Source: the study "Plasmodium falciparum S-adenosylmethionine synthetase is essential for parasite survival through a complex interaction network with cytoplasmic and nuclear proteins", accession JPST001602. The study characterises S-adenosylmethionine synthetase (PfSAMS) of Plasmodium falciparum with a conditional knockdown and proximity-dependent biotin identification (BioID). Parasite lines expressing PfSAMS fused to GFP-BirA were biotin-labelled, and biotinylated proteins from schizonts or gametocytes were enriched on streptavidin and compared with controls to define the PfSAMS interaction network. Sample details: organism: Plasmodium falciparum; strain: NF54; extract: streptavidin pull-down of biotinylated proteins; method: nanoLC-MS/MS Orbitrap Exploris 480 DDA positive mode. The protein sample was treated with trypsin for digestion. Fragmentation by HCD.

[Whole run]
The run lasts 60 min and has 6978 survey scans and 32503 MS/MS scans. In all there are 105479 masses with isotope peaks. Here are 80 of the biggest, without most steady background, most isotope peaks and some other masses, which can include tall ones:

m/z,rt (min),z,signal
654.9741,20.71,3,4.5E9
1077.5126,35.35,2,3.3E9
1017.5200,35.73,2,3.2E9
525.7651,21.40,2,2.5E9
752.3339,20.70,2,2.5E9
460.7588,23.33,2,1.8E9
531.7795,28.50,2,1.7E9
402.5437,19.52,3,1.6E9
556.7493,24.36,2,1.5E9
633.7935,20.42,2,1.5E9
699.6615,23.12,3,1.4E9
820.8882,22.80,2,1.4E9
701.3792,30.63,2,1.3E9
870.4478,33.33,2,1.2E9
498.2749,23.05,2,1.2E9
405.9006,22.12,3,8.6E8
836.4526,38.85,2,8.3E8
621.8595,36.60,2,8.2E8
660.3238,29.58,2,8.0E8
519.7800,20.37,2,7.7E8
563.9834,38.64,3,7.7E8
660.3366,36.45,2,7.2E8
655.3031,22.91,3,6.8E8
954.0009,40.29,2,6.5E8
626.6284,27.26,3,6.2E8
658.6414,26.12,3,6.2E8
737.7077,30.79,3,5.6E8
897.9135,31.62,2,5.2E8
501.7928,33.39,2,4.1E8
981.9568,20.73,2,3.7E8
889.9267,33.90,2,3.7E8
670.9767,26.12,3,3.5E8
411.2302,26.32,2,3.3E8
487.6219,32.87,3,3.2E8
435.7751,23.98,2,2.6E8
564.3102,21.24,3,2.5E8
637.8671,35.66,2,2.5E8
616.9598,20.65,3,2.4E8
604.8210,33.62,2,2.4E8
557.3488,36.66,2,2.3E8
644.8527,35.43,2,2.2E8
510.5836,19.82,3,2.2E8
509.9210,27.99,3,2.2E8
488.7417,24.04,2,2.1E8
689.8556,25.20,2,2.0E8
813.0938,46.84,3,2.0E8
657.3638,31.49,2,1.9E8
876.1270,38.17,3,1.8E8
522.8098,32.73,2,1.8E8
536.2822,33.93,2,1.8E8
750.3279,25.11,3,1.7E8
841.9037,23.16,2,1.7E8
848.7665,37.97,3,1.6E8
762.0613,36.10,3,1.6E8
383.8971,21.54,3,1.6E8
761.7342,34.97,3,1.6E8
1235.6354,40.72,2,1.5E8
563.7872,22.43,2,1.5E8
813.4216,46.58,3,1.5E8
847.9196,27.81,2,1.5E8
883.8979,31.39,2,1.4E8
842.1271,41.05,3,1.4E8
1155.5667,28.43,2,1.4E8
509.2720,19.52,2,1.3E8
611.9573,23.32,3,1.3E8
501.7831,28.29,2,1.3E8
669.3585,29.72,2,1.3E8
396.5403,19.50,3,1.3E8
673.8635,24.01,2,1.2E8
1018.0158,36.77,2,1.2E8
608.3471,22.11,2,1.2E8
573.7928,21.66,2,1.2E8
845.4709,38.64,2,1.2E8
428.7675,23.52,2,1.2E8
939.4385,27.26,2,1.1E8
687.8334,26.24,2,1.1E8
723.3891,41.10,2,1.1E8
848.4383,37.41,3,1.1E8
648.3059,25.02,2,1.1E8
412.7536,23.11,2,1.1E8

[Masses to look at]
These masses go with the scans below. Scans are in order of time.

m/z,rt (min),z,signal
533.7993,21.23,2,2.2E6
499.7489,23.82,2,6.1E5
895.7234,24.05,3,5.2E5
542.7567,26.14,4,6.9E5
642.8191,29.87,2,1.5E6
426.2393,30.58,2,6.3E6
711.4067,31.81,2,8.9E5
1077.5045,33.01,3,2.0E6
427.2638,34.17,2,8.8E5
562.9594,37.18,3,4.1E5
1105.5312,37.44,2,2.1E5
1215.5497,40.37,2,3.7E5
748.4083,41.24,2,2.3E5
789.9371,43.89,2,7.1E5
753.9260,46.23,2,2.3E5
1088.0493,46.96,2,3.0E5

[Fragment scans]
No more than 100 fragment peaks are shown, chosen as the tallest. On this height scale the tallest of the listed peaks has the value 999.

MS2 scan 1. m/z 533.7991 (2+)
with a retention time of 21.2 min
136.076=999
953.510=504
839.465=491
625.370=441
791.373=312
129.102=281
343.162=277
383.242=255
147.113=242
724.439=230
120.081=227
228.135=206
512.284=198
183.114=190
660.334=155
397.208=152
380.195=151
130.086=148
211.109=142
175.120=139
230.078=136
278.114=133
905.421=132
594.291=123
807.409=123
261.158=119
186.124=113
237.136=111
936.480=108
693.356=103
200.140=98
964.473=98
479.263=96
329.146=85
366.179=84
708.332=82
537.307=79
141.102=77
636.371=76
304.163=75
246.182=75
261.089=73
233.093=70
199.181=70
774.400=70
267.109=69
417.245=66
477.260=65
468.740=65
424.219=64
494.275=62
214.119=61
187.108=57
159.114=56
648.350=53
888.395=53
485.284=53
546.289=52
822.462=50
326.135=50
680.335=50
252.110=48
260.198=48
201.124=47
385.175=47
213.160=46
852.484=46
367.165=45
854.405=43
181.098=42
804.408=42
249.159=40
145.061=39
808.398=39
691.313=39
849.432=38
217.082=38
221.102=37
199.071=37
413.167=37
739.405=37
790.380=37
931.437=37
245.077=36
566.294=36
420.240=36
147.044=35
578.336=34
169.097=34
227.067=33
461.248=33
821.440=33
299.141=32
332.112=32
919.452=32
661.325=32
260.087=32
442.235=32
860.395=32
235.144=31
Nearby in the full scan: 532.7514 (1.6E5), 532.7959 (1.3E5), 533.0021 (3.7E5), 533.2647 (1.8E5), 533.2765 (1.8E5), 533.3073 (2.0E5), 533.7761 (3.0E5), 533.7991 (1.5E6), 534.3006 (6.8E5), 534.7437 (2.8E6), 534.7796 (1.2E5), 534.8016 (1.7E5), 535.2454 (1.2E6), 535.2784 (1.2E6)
Peaks accounted for: -
Likeliest peptide: unknown
Some peaks fit a peptide that may have been co-isolated: YNMNELER [z=2] - y1 175.120, b2 278.114, y2 304.163, y3 417.245, y4 546.289, y5 660.334, y6 791.373, y7 905.421

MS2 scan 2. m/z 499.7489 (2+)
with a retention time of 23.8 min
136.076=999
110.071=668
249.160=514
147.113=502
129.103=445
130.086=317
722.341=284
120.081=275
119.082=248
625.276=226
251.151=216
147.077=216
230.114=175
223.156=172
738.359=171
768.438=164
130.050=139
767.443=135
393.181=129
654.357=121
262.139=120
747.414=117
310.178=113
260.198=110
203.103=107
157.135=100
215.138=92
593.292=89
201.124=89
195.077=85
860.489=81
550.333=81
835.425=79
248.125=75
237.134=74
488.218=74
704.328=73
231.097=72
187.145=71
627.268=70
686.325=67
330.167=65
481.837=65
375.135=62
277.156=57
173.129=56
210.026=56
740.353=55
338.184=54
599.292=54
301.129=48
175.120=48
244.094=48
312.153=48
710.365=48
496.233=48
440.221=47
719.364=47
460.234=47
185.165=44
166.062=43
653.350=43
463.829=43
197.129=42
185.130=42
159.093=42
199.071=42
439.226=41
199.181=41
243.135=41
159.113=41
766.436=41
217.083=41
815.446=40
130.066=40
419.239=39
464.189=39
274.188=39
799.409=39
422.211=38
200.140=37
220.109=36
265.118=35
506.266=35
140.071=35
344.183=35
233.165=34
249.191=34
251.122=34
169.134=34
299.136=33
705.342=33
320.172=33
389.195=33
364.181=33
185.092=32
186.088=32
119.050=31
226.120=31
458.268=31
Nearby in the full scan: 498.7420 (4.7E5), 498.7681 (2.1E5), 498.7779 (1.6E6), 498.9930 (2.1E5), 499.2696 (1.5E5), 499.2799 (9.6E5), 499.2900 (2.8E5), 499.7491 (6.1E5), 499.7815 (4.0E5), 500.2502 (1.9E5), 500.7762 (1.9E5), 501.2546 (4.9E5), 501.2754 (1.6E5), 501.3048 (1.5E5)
Peaks accounted for:
| m/z | ion |
|---|---|
| 147.113 | y1 +K |
| 262.139 | y2 +D |
| 393.181 | y3 +M |
| 506.266 | y4 +I |
| 593.292 | y5 +S |
| 722.341 | y6 +E |
| 835.425 | y7 +I |
| 277.156 | b2 +YI |
| 129.103 | y1-H2O |
| 130.086 | y1-NH3 |
| 704.328 | y6-H2O |
| 249.160 | a2 |
| 330.167 | internal-IES |
| 136.076 | immonium Y |
Likeliest peptide: YIESIMDK
Estimated confidence: 0.99

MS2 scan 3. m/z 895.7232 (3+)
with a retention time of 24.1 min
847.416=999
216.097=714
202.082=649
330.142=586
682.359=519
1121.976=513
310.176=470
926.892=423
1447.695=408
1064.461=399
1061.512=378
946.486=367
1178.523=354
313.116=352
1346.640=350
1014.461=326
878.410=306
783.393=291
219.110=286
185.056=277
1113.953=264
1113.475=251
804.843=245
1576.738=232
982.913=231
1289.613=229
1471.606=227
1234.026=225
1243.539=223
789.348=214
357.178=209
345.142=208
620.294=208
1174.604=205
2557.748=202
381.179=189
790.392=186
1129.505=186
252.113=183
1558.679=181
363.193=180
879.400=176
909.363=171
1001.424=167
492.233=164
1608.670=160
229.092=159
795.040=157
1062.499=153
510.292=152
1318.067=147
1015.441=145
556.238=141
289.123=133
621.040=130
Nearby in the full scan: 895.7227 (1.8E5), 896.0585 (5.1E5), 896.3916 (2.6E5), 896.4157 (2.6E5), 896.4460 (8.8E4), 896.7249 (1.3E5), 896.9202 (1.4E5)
Peaks accounted for:
| m/z | ion |
|---|---|
| 310.176 | y2 +YK |
| 510.292 | y4 +SL |
| 783.393 | y7 +GDT |
| 1014.461 | y9 +AC[Carbamidomethyl] |
| 1129.505 | y10 +D |
| 1243.539 | y11 +N |
| 1471.606 | y13 +NN |
| 1608.670 | y14 +H |
| 804.843 | y14^2 |
| 982.913 | y17^2 +INE |
| 1064.461 | y18^2 +Y |
| 1121.976 | y19^2 +D |
| 1178.523 | y20^2 +L |
| 202.082 | b2 +SN |
| 330.142 | b3 +Q |
| 556.238 | y10-H2O^2 |
| 1113.475 | y19-NH3^2 |
| 1234.026 | y21-NH3^2 |
| 185.056 | b2-NH3 |
| 313.116 | b3-NH3 |
| 229.092 | internal-NN |
| 252.113 | internal-HN |
| 357.178 | internal-QLD |
Likeliest peptide: SNQLDYINEHNNNDAC[Carbamidomethyl]GDTSLYK
Estimated confidence: 0.99

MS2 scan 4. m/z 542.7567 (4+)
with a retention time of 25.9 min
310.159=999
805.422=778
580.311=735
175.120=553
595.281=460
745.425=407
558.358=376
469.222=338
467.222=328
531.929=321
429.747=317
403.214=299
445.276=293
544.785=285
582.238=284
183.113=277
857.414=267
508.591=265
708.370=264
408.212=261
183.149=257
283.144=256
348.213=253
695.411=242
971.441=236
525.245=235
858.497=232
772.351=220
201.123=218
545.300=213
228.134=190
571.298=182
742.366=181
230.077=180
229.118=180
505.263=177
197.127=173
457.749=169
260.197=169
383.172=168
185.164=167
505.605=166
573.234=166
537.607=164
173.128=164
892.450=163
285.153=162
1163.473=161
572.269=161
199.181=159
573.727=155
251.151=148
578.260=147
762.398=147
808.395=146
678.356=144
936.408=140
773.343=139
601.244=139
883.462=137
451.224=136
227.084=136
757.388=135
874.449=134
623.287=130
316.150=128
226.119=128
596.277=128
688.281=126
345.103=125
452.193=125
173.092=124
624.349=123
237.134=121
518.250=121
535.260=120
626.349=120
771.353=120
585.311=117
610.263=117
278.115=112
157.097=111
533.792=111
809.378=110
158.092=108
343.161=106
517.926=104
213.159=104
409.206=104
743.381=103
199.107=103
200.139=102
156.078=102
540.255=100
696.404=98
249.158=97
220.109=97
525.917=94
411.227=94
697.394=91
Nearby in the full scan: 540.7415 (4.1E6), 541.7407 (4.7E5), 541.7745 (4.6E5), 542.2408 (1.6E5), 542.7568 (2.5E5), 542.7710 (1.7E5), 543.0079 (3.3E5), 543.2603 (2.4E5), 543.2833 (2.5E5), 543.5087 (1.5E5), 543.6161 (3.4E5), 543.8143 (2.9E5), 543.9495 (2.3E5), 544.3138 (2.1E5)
Peaks accounted for:
| m/z | ion |
|---|---|
| 175.120 | y1 +R |
| 467.222 | y3 +YE |
| 595.281 | y4 +Q |
| 708.370 | y5 +L |
| 805.422 | y6 +P |
| 403.214 | y6^2 |
| 892.450 | y7 +S |
| 1163.473 | b11 |
| 582.238 | b11^2 |
| 525.245 | b15^3 |
| 158.092 | y1-NH3 |
| 578.260 | y4-NH3 |
| 874.449 | y7-H2O |
| 601.244 | b6-H2O |
| 688.281 | b7-H2O |
| 573.234 | b11-H2O^2 |
| 573.727 | b11-NH3^2 |
| 316.150 | internal-DLS |
| 343.161 | internal-LND |
| 345.103 | internal-NDD |
Likeliest peptide: EHGHSASLNDDLSPLQYER
Estimated confidence: 0.90

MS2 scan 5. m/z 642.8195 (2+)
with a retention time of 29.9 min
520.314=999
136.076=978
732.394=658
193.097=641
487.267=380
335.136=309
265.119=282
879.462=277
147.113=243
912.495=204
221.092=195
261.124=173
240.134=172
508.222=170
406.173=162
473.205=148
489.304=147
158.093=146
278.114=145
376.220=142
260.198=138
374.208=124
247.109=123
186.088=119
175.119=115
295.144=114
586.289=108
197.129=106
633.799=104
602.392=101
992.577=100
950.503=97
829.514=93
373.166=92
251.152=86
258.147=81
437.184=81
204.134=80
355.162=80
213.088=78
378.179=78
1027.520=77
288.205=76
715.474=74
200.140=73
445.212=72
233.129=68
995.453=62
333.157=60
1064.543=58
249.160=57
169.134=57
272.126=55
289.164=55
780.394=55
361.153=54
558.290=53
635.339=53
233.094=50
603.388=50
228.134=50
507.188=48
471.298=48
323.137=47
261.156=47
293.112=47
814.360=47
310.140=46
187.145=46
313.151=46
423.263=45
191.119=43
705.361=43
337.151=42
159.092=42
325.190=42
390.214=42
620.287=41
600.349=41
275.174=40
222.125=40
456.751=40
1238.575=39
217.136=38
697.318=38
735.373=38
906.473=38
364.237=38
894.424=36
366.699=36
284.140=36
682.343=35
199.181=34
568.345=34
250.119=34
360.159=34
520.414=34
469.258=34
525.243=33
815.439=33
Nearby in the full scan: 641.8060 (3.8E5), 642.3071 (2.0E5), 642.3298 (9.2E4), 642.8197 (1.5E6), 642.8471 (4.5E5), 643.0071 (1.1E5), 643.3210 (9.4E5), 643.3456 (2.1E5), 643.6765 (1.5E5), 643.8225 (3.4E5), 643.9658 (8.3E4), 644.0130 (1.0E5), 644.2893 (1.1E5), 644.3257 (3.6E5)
Peaks accounted for:
| m/z | ion |
|---|---|
| 147.113 | y1 +K |
| 260.198 | y2 +I |
| 423.263 | y3 +Y |
| 520.314 | y4 +P |
| 635.339 | y5 +D |
| 732.394 | y6 +P |
| 366.699 | y6^2 |
| 879.462 | y7 +F |
| 950.503 | y8 +A |
| 1064.543 | y9 +N |
| 221.092 | b2 +GY |
| 335.136 | b3 +N |
| 406.173 | b4 +A |
| 193.097 | a2 |
| 378.179 | a4 |
| 158.093 | internal-NA-CO |
| 186.088 | internal-NA |
| 213.088 | internal-PD |
| 233.129 | internal-PY-CO |
| 250.119 | internal-YN-CO |
| 261.124 | internal-PY |
| 278.114 | internal-YN |
| 310.140 | internal-PDP |
| 333.157 | internal-NAF |
| 360.159 | internal-FPD |
| 374.208 | internal-PYI |
| 473.205 | internal-PDPY |
| 586.289 | internal-PDPYI |
| 136.076 | immonium Y |
Likeliest peptide: GYNAFPDPYIK
Estimated confidence: 0.99

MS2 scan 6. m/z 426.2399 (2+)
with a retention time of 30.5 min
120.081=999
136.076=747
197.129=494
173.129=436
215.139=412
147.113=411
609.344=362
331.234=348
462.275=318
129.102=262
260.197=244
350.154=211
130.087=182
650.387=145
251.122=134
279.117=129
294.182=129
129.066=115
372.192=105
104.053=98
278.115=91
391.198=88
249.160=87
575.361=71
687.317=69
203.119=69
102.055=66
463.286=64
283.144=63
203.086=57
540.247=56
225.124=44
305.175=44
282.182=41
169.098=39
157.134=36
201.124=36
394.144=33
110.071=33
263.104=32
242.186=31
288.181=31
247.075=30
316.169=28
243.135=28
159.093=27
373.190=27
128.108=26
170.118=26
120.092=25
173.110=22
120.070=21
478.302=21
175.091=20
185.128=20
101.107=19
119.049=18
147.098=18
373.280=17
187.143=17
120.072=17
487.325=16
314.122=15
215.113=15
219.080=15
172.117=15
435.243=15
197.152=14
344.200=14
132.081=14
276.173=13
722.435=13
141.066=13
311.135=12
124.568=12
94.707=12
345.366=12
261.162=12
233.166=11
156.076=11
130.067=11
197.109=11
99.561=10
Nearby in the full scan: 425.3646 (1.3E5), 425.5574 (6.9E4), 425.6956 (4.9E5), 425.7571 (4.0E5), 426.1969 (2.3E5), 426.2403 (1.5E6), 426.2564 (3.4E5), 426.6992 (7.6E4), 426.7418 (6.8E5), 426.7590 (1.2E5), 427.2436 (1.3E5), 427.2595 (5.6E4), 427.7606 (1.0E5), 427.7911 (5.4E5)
Peaks accounted for:
| m/z | ion |
|---|---|
| 147.113 | y1 +K |
| 260.197 | y2 +L |
| 331.234 | y3 +A |
| 462.275 | y4 +M |
| 609.344 | y5 +F |
| 305.175 | y5^2 |
| 722.435 | y6 +I |
| 243.135 | b2 +EI |
| 129.102 | y1-H2O |
| 130.087 | y1-NH3 |
| 242.186 | y2-H2O |
| 225.124 | b2-H2O |
| 372.192 | b3-H2O |
| 102.055 | a1 |
| 215.139 | a2 |
| 157.134 | internal-AL-CO |
| 175.091 | internal-MA-CO |
| 185.128 | internal-AL |
| 203.086 | internal-MA |
| 233.166 | internal-IF-CO |
| 251.122 | internal-FM-CO |
| 261.162 | internal-IF |
| 279.117 | internal-FM |
| 316.169 | internal-MAL |
| 350.154 | internal-FMA |
| 101.107 | immonium K |
| 104.053 | immonium M |
| 120.081 | immonium F |
Likeliest peptide: EIFMALK
Estimated confidence: 0.99

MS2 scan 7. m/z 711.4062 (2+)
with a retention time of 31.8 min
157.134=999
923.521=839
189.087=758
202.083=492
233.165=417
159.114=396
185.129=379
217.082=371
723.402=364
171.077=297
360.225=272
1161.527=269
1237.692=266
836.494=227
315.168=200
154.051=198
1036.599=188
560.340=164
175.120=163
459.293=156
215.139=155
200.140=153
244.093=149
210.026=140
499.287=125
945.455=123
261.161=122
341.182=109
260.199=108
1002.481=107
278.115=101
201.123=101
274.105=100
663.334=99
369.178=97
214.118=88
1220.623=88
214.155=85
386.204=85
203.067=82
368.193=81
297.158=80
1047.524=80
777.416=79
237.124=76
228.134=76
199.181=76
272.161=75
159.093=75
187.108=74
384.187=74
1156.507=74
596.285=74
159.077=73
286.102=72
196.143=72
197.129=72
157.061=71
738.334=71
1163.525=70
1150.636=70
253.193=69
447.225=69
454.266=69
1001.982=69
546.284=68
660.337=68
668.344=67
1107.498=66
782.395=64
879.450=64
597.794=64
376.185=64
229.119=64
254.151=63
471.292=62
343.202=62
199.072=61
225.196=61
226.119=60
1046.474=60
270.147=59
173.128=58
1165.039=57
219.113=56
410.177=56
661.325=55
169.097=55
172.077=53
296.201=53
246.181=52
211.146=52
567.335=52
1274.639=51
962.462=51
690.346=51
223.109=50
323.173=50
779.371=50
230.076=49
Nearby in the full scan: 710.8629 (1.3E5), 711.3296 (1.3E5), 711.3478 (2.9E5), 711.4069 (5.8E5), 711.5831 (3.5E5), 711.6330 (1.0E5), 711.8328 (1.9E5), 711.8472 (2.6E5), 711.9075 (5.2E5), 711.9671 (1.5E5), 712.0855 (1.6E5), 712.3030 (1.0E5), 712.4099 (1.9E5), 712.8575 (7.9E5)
Peaks accounted for:
| m/z | ion |
|---|---|
| 246.181 | y2 +VK |
| 360.225 | y3 +N |
| 459.293 | y4 +V |
| 560.340 | y5 +T |
| 723.402 | y6 +Y |
| 836.494 | y7 +L |
| 923.521 | y8 +S |
| 1036.599 | y9 +L |
| 1150.636 | y10 +N |
| 1237.692 | y11 +S |
| 185.129 | b2 +AI |
| 272.161 | b3 +S |
| 386.204 | b4 +N |
| 499.287 | b5 +L |
| 343.202 | y3-NH3 |
| 254.151 | b3-H2O |
| 368.193 | b4-H2O |
| 369.178 | b4-NH3 |
| 157.134 | a2 |
| 471.292 | a5 |
| 297.158 | internal-ISN-H2O |
| 315.168 | internal-ISN |
Likeliest peptide: AISNLSLYTVNVK
Estimated confidence: 0.99
Likely interfering peptide: FLDTYNYNMLK [z=2] - y2 260.199, b2 261.161, b3 376.185, y5 668.344, y7 945.455, y9 1161.527

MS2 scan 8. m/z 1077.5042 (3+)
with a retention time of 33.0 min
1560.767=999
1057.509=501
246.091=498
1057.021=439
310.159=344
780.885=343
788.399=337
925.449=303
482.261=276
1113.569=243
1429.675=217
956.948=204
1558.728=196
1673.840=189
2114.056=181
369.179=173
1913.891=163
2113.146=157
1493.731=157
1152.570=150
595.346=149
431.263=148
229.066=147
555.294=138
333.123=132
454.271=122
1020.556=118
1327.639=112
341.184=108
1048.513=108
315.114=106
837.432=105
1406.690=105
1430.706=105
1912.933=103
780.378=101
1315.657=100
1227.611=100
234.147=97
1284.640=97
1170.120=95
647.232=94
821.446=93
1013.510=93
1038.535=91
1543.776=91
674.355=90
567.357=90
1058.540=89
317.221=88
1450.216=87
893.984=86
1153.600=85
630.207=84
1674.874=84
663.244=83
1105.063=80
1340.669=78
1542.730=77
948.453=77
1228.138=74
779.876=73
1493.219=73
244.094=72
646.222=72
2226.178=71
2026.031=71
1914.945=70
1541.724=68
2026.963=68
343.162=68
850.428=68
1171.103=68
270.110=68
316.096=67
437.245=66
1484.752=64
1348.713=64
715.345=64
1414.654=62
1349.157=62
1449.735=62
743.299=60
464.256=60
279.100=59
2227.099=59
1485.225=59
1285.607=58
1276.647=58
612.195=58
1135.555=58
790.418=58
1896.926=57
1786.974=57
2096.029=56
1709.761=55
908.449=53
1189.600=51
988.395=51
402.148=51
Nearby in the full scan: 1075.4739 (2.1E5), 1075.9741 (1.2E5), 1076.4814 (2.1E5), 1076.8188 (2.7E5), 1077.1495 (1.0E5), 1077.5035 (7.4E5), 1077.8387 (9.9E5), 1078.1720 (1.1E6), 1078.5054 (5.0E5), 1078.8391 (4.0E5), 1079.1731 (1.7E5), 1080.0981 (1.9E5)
Peaks accounted for:
| m/z | ion |
|---|---|
| 317.221 | y3 +IGK |
| 431.263 | y4 +N |
| 674.355 | y6 +NE |
| 788.399 | y7 +N |
| 925.449 | y8 +H |
| 1038.535 | y9 +I |
| 1152.570 | y10 +N |
| 1315.657 | y11 +Y |
| 1429.675 | y12 +N |
| 715.345 | y12^2 |
| 1558.728 | y13 +E |
| 779.876 | y13^2 |
| 1912.933 | y14 +K[Biotin] |
| 956.948 | y14^2 |
| 2026.031 | y15 +L |
| 1013.510 | y15^2 |
| 1057.021 | y16^2 +S |
| 1113.569 | y17^2 +I |
| 1170.120 | y18^2 +I |
| 1227.611 | y19^2 +D |
| 1284.640 | y20^2 +N |
| 1349.157 | y21^2 +E |
| 1493.219 | y24^2 +SSN |
| 246.091 | b2 +NM |
| 333.123 | b3 +S |
| 663.244 | b6 +SNE |
| 1542.730 | b25^2 |
| 1135.555 | y10-NH3 |
| 1541.724 | y13-NH3 |
| 948.453 | y14-NH3^2 |
| 2096.029 | y16-NH3 |
| 1048.513 | y16-NH3^2 |
| 1105.063 | y17-NH3^2 |
| 1340.669 | y21-NH3^2 |
| 229.066 | b2-NH3 |
| 315.114 | b3-H2O |
| 316.096 | b3-NH3 |
| 402.148 | b4-H2O |
| 646.222 | b6-NH3 |
| 343.162 | internal-NDI |
| 780.378 | y13^2 isotope |
| 1493.731 | y24^2 isotope |
Likeliest peptide: NMSSNENDIISLK[Biotin]ENYNIHNNENIGK
Estimated confidence: 0.90

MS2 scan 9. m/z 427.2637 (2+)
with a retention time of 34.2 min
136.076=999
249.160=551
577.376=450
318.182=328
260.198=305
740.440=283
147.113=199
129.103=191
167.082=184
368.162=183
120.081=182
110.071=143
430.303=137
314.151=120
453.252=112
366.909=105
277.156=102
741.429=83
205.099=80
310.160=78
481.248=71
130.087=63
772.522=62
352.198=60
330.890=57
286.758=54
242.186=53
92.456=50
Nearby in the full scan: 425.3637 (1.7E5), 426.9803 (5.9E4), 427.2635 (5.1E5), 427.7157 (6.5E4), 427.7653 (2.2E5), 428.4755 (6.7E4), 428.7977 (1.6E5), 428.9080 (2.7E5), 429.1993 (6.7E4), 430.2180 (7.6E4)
Peaks accounted for:
| m/z | ion |
|---|---|
| 147.113 | y1 +K |
| 260.198 | y2 +I |
| 430.303 | y4 +GI |
| 577.376 | y5 +F |
| 740.440 | y6 +Y |
| 277.156 | b2 +LY |
| 481.248 | b4 +FG |
| 129.103 | y1-H2O |
| 130.087 | y1-NH3 |
| 242.186 | y2-H2O |
| 249.160 | a2 |
| 453.252 | a4 |
| 205.099 | internal-FG |
| 318.182 | internal-FGI |
| 368.162 | internal-YFG |
| 120.081 | immonium F |
| 136.076 | immonium Y |
Likeliest peptide: LYFGIIK
Estimated confidence: 0.99

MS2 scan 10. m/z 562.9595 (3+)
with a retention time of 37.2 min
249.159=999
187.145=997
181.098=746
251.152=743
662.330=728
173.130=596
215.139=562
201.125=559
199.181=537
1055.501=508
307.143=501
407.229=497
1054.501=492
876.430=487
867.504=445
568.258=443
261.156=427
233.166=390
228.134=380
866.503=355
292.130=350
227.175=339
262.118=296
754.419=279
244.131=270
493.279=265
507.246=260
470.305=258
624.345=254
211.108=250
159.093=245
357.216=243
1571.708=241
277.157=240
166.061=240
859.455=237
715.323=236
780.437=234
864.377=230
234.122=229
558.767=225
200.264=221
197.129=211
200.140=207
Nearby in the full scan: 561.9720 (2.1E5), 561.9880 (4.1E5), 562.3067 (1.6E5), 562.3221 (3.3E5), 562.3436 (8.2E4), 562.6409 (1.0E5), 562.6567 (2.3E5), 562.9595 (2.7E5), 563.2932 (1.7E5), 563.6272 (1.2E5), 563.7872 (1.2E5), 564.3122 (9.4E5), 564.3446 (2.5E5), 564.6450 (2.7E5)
Peaks accounted for:
| m/z | ion |
|---|---|
| 307.143 | y2 +C[Carbamidomethyl]K |
| 568.258 | y4 +NF |
| 715.323 | y5 +F |
| 1054.501 | y8 +PEL |
| 277.157 | b2 +YI |
| 859.455 | b7 |
| 249.159 | a2 |
| 1055.501 | y8 isotope |
Likeliest peptide: YIDKLPELFNFC[Carbamidomethyl]K
Estimated confidence: 0.99

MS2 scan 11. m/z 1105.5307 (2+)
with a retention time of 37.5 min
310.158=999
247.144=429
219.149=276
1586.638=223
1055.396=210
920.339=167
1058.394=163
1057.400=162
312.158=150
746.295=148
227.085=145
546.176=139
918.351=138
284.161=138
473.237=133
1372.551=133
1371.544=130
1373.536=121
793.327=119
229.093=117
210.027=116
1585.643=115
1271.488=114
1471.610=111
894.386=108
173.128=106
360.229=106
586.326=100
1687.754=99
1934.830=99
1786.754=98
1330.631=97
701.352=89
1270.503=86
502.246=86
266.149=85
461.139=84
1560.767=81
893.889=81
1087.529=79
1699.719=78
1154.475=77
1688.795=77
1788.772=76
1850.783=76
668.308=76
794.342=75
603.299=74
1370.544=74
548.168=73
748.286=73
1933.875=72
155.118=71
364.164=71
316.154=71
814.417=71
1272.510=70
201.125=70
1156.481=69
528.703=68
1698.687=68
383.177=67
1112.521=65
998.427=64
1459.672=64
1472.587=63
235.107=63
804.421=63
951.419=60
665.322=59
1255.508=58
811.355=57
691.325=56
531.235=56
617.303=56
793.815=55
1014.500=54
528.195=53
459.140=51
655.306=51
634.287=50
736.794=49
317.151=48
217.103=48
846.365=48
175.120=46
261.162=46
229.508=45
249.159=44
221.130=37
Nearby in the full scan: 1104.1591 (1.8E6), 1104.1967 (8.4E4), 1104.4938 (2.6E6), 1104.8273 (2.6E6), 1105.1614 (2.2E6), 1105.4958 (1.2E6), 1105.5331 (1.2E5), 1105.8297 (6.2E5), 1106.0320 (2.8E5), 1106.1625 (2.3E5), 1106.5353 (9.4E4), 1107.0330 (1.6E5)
Peaks accounted for:
| m/z | ion |
|---|---|
| 473.237 | y3 +YYK |
| 586.326 | y4 +I |
| 701.352 | y5 +D |
| 1087.529 | y8 +C[Carbamidomethyl]IL |
| 1330.631 | y10 +NE |
| 1459.672 | y11 +E |
| 1687.754 | y13 +NN |
| 247.144 | b2 +VF |
| 360.229 | b3 +I |
| 219.149 | a2 |
Likeliest peptide: VFIYNNENEC[Carbamidomethyl]ILDIYYK
Estimated confidence: 0.99

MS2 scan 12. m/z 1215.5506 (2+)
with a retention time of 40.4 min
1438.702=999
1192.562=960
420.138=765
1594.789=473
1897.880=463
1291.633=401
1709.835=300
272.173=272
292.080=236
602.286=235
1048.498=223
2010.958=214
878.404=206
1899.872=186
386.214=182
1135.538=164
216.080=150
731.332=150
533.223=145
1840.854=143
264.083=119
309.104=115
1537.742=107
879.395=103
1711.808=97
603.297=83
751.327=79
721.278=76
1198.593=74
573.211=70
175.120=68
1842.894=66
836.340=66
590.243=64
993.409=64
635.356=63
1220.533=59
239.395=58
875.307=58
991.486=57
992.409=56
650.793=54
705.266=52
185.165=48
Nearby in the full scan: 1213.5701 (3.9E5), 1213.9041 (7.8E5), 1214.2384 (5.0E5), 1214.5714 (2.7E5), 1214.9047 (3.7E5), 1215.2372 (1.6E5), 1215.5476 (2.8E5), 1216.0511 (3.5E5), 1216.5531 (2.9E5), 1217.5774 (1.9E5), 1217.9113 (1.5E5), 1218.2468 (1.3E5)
Peaks accounted for: -
Likeliest peptide: unassigned

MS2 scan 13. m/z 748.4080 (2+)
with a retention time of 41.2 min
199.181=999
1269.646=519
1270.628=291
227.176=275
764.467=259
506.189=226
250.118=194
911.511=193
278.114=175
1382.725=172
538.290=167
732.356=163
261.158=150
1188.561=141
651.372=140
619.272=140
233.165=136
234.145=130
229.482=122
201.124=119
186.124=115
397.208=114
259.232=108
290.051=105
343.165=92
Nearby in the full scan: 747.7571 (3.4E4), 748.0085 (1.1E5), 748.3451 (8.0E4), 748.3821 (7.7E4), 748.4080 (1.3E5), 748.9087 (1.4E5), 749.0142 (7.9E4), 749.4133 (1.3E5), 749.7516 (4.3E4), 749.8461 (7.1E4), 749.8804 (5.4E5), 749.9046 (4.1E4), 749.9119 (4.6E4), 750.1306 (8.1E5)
Peaks accounted for:
| m/z | ion |
|---|---|
| 538.290 | y4 |
| 651.372 | y5 +L |
| 764.467 | y6 +I |
| 911.511 | y7 +F |
| 1269.646 | y10 +DDQ |
| 1382.725 | y11 +I |
| 227.176 | b2 +II |
| 732.356 | b6 |
| 199.181 | a2 |
| 506.189 | internal-DDQF |
Likeliest peptide: IIDDQFILDYIK
Estimated confidence: 0.99

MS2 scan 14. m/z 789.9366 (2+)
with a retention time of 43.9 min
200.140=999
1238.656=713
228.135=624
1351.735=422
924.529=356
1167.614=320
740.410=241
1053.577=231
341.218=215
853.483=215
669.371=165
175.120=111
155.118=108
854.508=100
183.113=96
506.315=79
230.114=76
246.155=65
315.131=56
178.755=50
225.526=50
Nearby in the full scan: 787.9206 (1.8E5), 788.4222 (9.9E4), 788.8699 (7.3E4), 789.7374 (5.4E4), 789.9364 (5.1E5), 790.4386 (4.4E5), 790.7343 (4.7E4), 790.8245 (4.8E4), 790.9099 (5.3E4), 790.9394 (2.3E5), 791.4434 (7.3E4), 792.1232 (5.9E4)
Peaks accounted for:
| m/z | ion |
|---|---|
| 175.120 | y1 +R |
| 246.155 | y2 +A |
| 506.315 | y4 +FL |
| 669.371 | y5 +Y |
| 740.410 | y6 +A |
| 853.483 | y7 +L |
| 924.529 | y8 +A |
| 1053.577 | y9 +E |
| 1167.614 | y10 +N |
| 1238.656 | y11 +A |
| 1351.735 | y12 +I |
| 228.135 | b2 +NI |
| 341.218 | b3 +I |
| 200.140 | a2 |
| 315.131 | internal-ANE |
Likeliest peptide: NIIANEALAYFLAR
Estimated confidence: 0.99

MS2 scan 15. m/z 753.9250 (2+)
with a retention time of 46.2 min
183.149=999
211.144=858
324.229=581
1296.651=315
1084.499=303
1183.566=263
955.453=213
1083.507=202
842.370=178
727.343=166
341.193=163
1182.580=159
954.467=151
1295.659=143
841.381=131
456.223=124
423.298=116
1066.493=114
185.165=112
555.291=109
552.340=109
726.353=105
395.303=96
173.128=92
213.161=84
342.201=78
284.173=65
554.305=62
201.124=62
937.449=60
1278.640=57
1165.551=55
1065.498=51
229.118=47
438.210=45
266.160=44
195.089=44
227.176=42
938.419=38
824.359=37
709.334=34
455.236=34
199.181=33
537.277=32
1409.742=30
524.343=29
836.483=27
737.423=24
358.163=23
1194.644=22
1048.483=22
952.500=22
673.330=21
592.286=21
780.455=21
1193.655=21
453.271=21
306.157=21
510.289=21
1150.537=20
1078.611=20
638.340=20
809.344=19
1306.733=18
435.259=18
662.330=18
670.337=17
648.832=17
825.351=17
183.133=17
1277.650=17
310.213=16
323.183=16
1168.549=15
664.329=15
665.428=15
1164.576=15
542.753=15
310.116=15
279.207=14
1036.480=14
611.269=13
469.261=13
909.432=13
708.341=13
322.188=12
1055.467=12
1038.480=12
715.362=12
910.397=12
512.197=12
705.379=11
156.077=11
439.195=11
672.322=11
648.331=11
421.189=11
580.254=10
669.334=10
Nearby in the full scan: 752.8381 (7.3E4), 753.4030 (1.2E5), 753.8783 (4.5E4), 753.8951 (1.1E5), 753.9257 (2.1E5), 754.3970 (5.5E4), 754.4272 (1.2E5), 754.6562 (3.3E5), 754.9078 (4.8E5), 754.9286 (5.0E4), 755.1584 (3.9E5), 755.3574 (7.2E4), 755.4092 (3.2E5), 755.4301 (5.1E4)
Peaks accounted for:
| m/z | ion |
|---|---|
| 510.289 | y4 |
| 737.423 | y6 +NI |
| 836.483 | y7 +V |
| 1078.611 | y9 +EL |
| 1193.655 | y10 +D |
| 1306.733 | y11 +L |
| 201.124 | b2 +SI |
| 173.128 | a2 |
Likeliest peptide: SILDELVNIYSLK
Estimated confidence: 0.90

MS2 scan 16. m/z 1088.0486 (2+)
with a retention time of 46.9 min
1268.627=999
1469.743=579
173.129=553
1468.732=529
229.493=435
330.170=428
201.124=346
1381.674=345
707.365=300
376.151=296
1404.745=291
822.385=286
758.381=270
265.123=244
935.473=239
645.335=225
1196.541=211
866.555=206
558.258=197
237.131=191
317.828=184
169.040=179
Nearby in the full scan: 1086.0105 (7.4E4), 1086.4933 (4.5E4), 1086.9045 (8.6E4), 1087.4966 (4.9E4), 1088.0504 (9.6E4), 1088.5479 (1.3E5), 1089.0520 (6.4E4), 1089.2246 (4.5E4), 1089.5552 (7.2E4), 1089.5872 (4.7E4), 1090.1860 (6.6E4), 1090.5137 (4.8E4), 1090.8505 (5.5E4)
Peaks accounted for:
| m/z | ion |
|---|---|
| 822.385 | y7 |
| 935.473 | y8 +L |
| 1268.627 | y11 +GEF |
| 1381.674 | y12 +I |
| 201.124 | b2 +TV |
| 330.170 | b3 +E |
| 707.365 | b6 +YTL |
| 1468.732 | b13 |
| 173.129 | a2 |
| 1469.743 | b13 isotope |
Likeliest peptide: TVEYTLSIGEFLDADNIFK
Estimated confidence: 0.90

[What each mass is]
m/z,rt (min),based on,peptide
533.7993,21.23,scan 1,unlabelled
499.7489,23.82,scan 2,YIESIMDK
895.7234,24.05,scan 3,SNQLDYINEHNNNDAC[Carbamidomethyl]GDTSLYK
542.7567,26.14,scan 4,EHGHSASLNDDLSPLQYER
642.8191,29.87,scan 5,GYNAFPDPYIK
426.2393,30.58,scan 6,EIFMALK
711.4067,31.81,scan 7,AISNLSLYTVNVK
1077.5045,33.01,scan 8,NMSSNENDIISLK[Biotin]ENYNIHNNENIGK
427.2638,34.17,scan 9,LYFGIIK
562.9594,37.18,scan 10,YIDKLPELFNFC[Carbamidomethyl]K
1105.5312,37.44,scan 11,VFIYNNENEC[Carbamidomethyl]ILDIYYK
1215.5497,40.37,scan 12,unlabelled
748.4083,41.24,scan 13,IIDDQFILDYIK
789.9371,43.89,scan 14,NIIANEALAYFLAR
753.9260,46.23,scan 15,SILDELVNIYSLK
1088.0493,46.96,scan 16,TVEYTLSIGEFLDADNIFK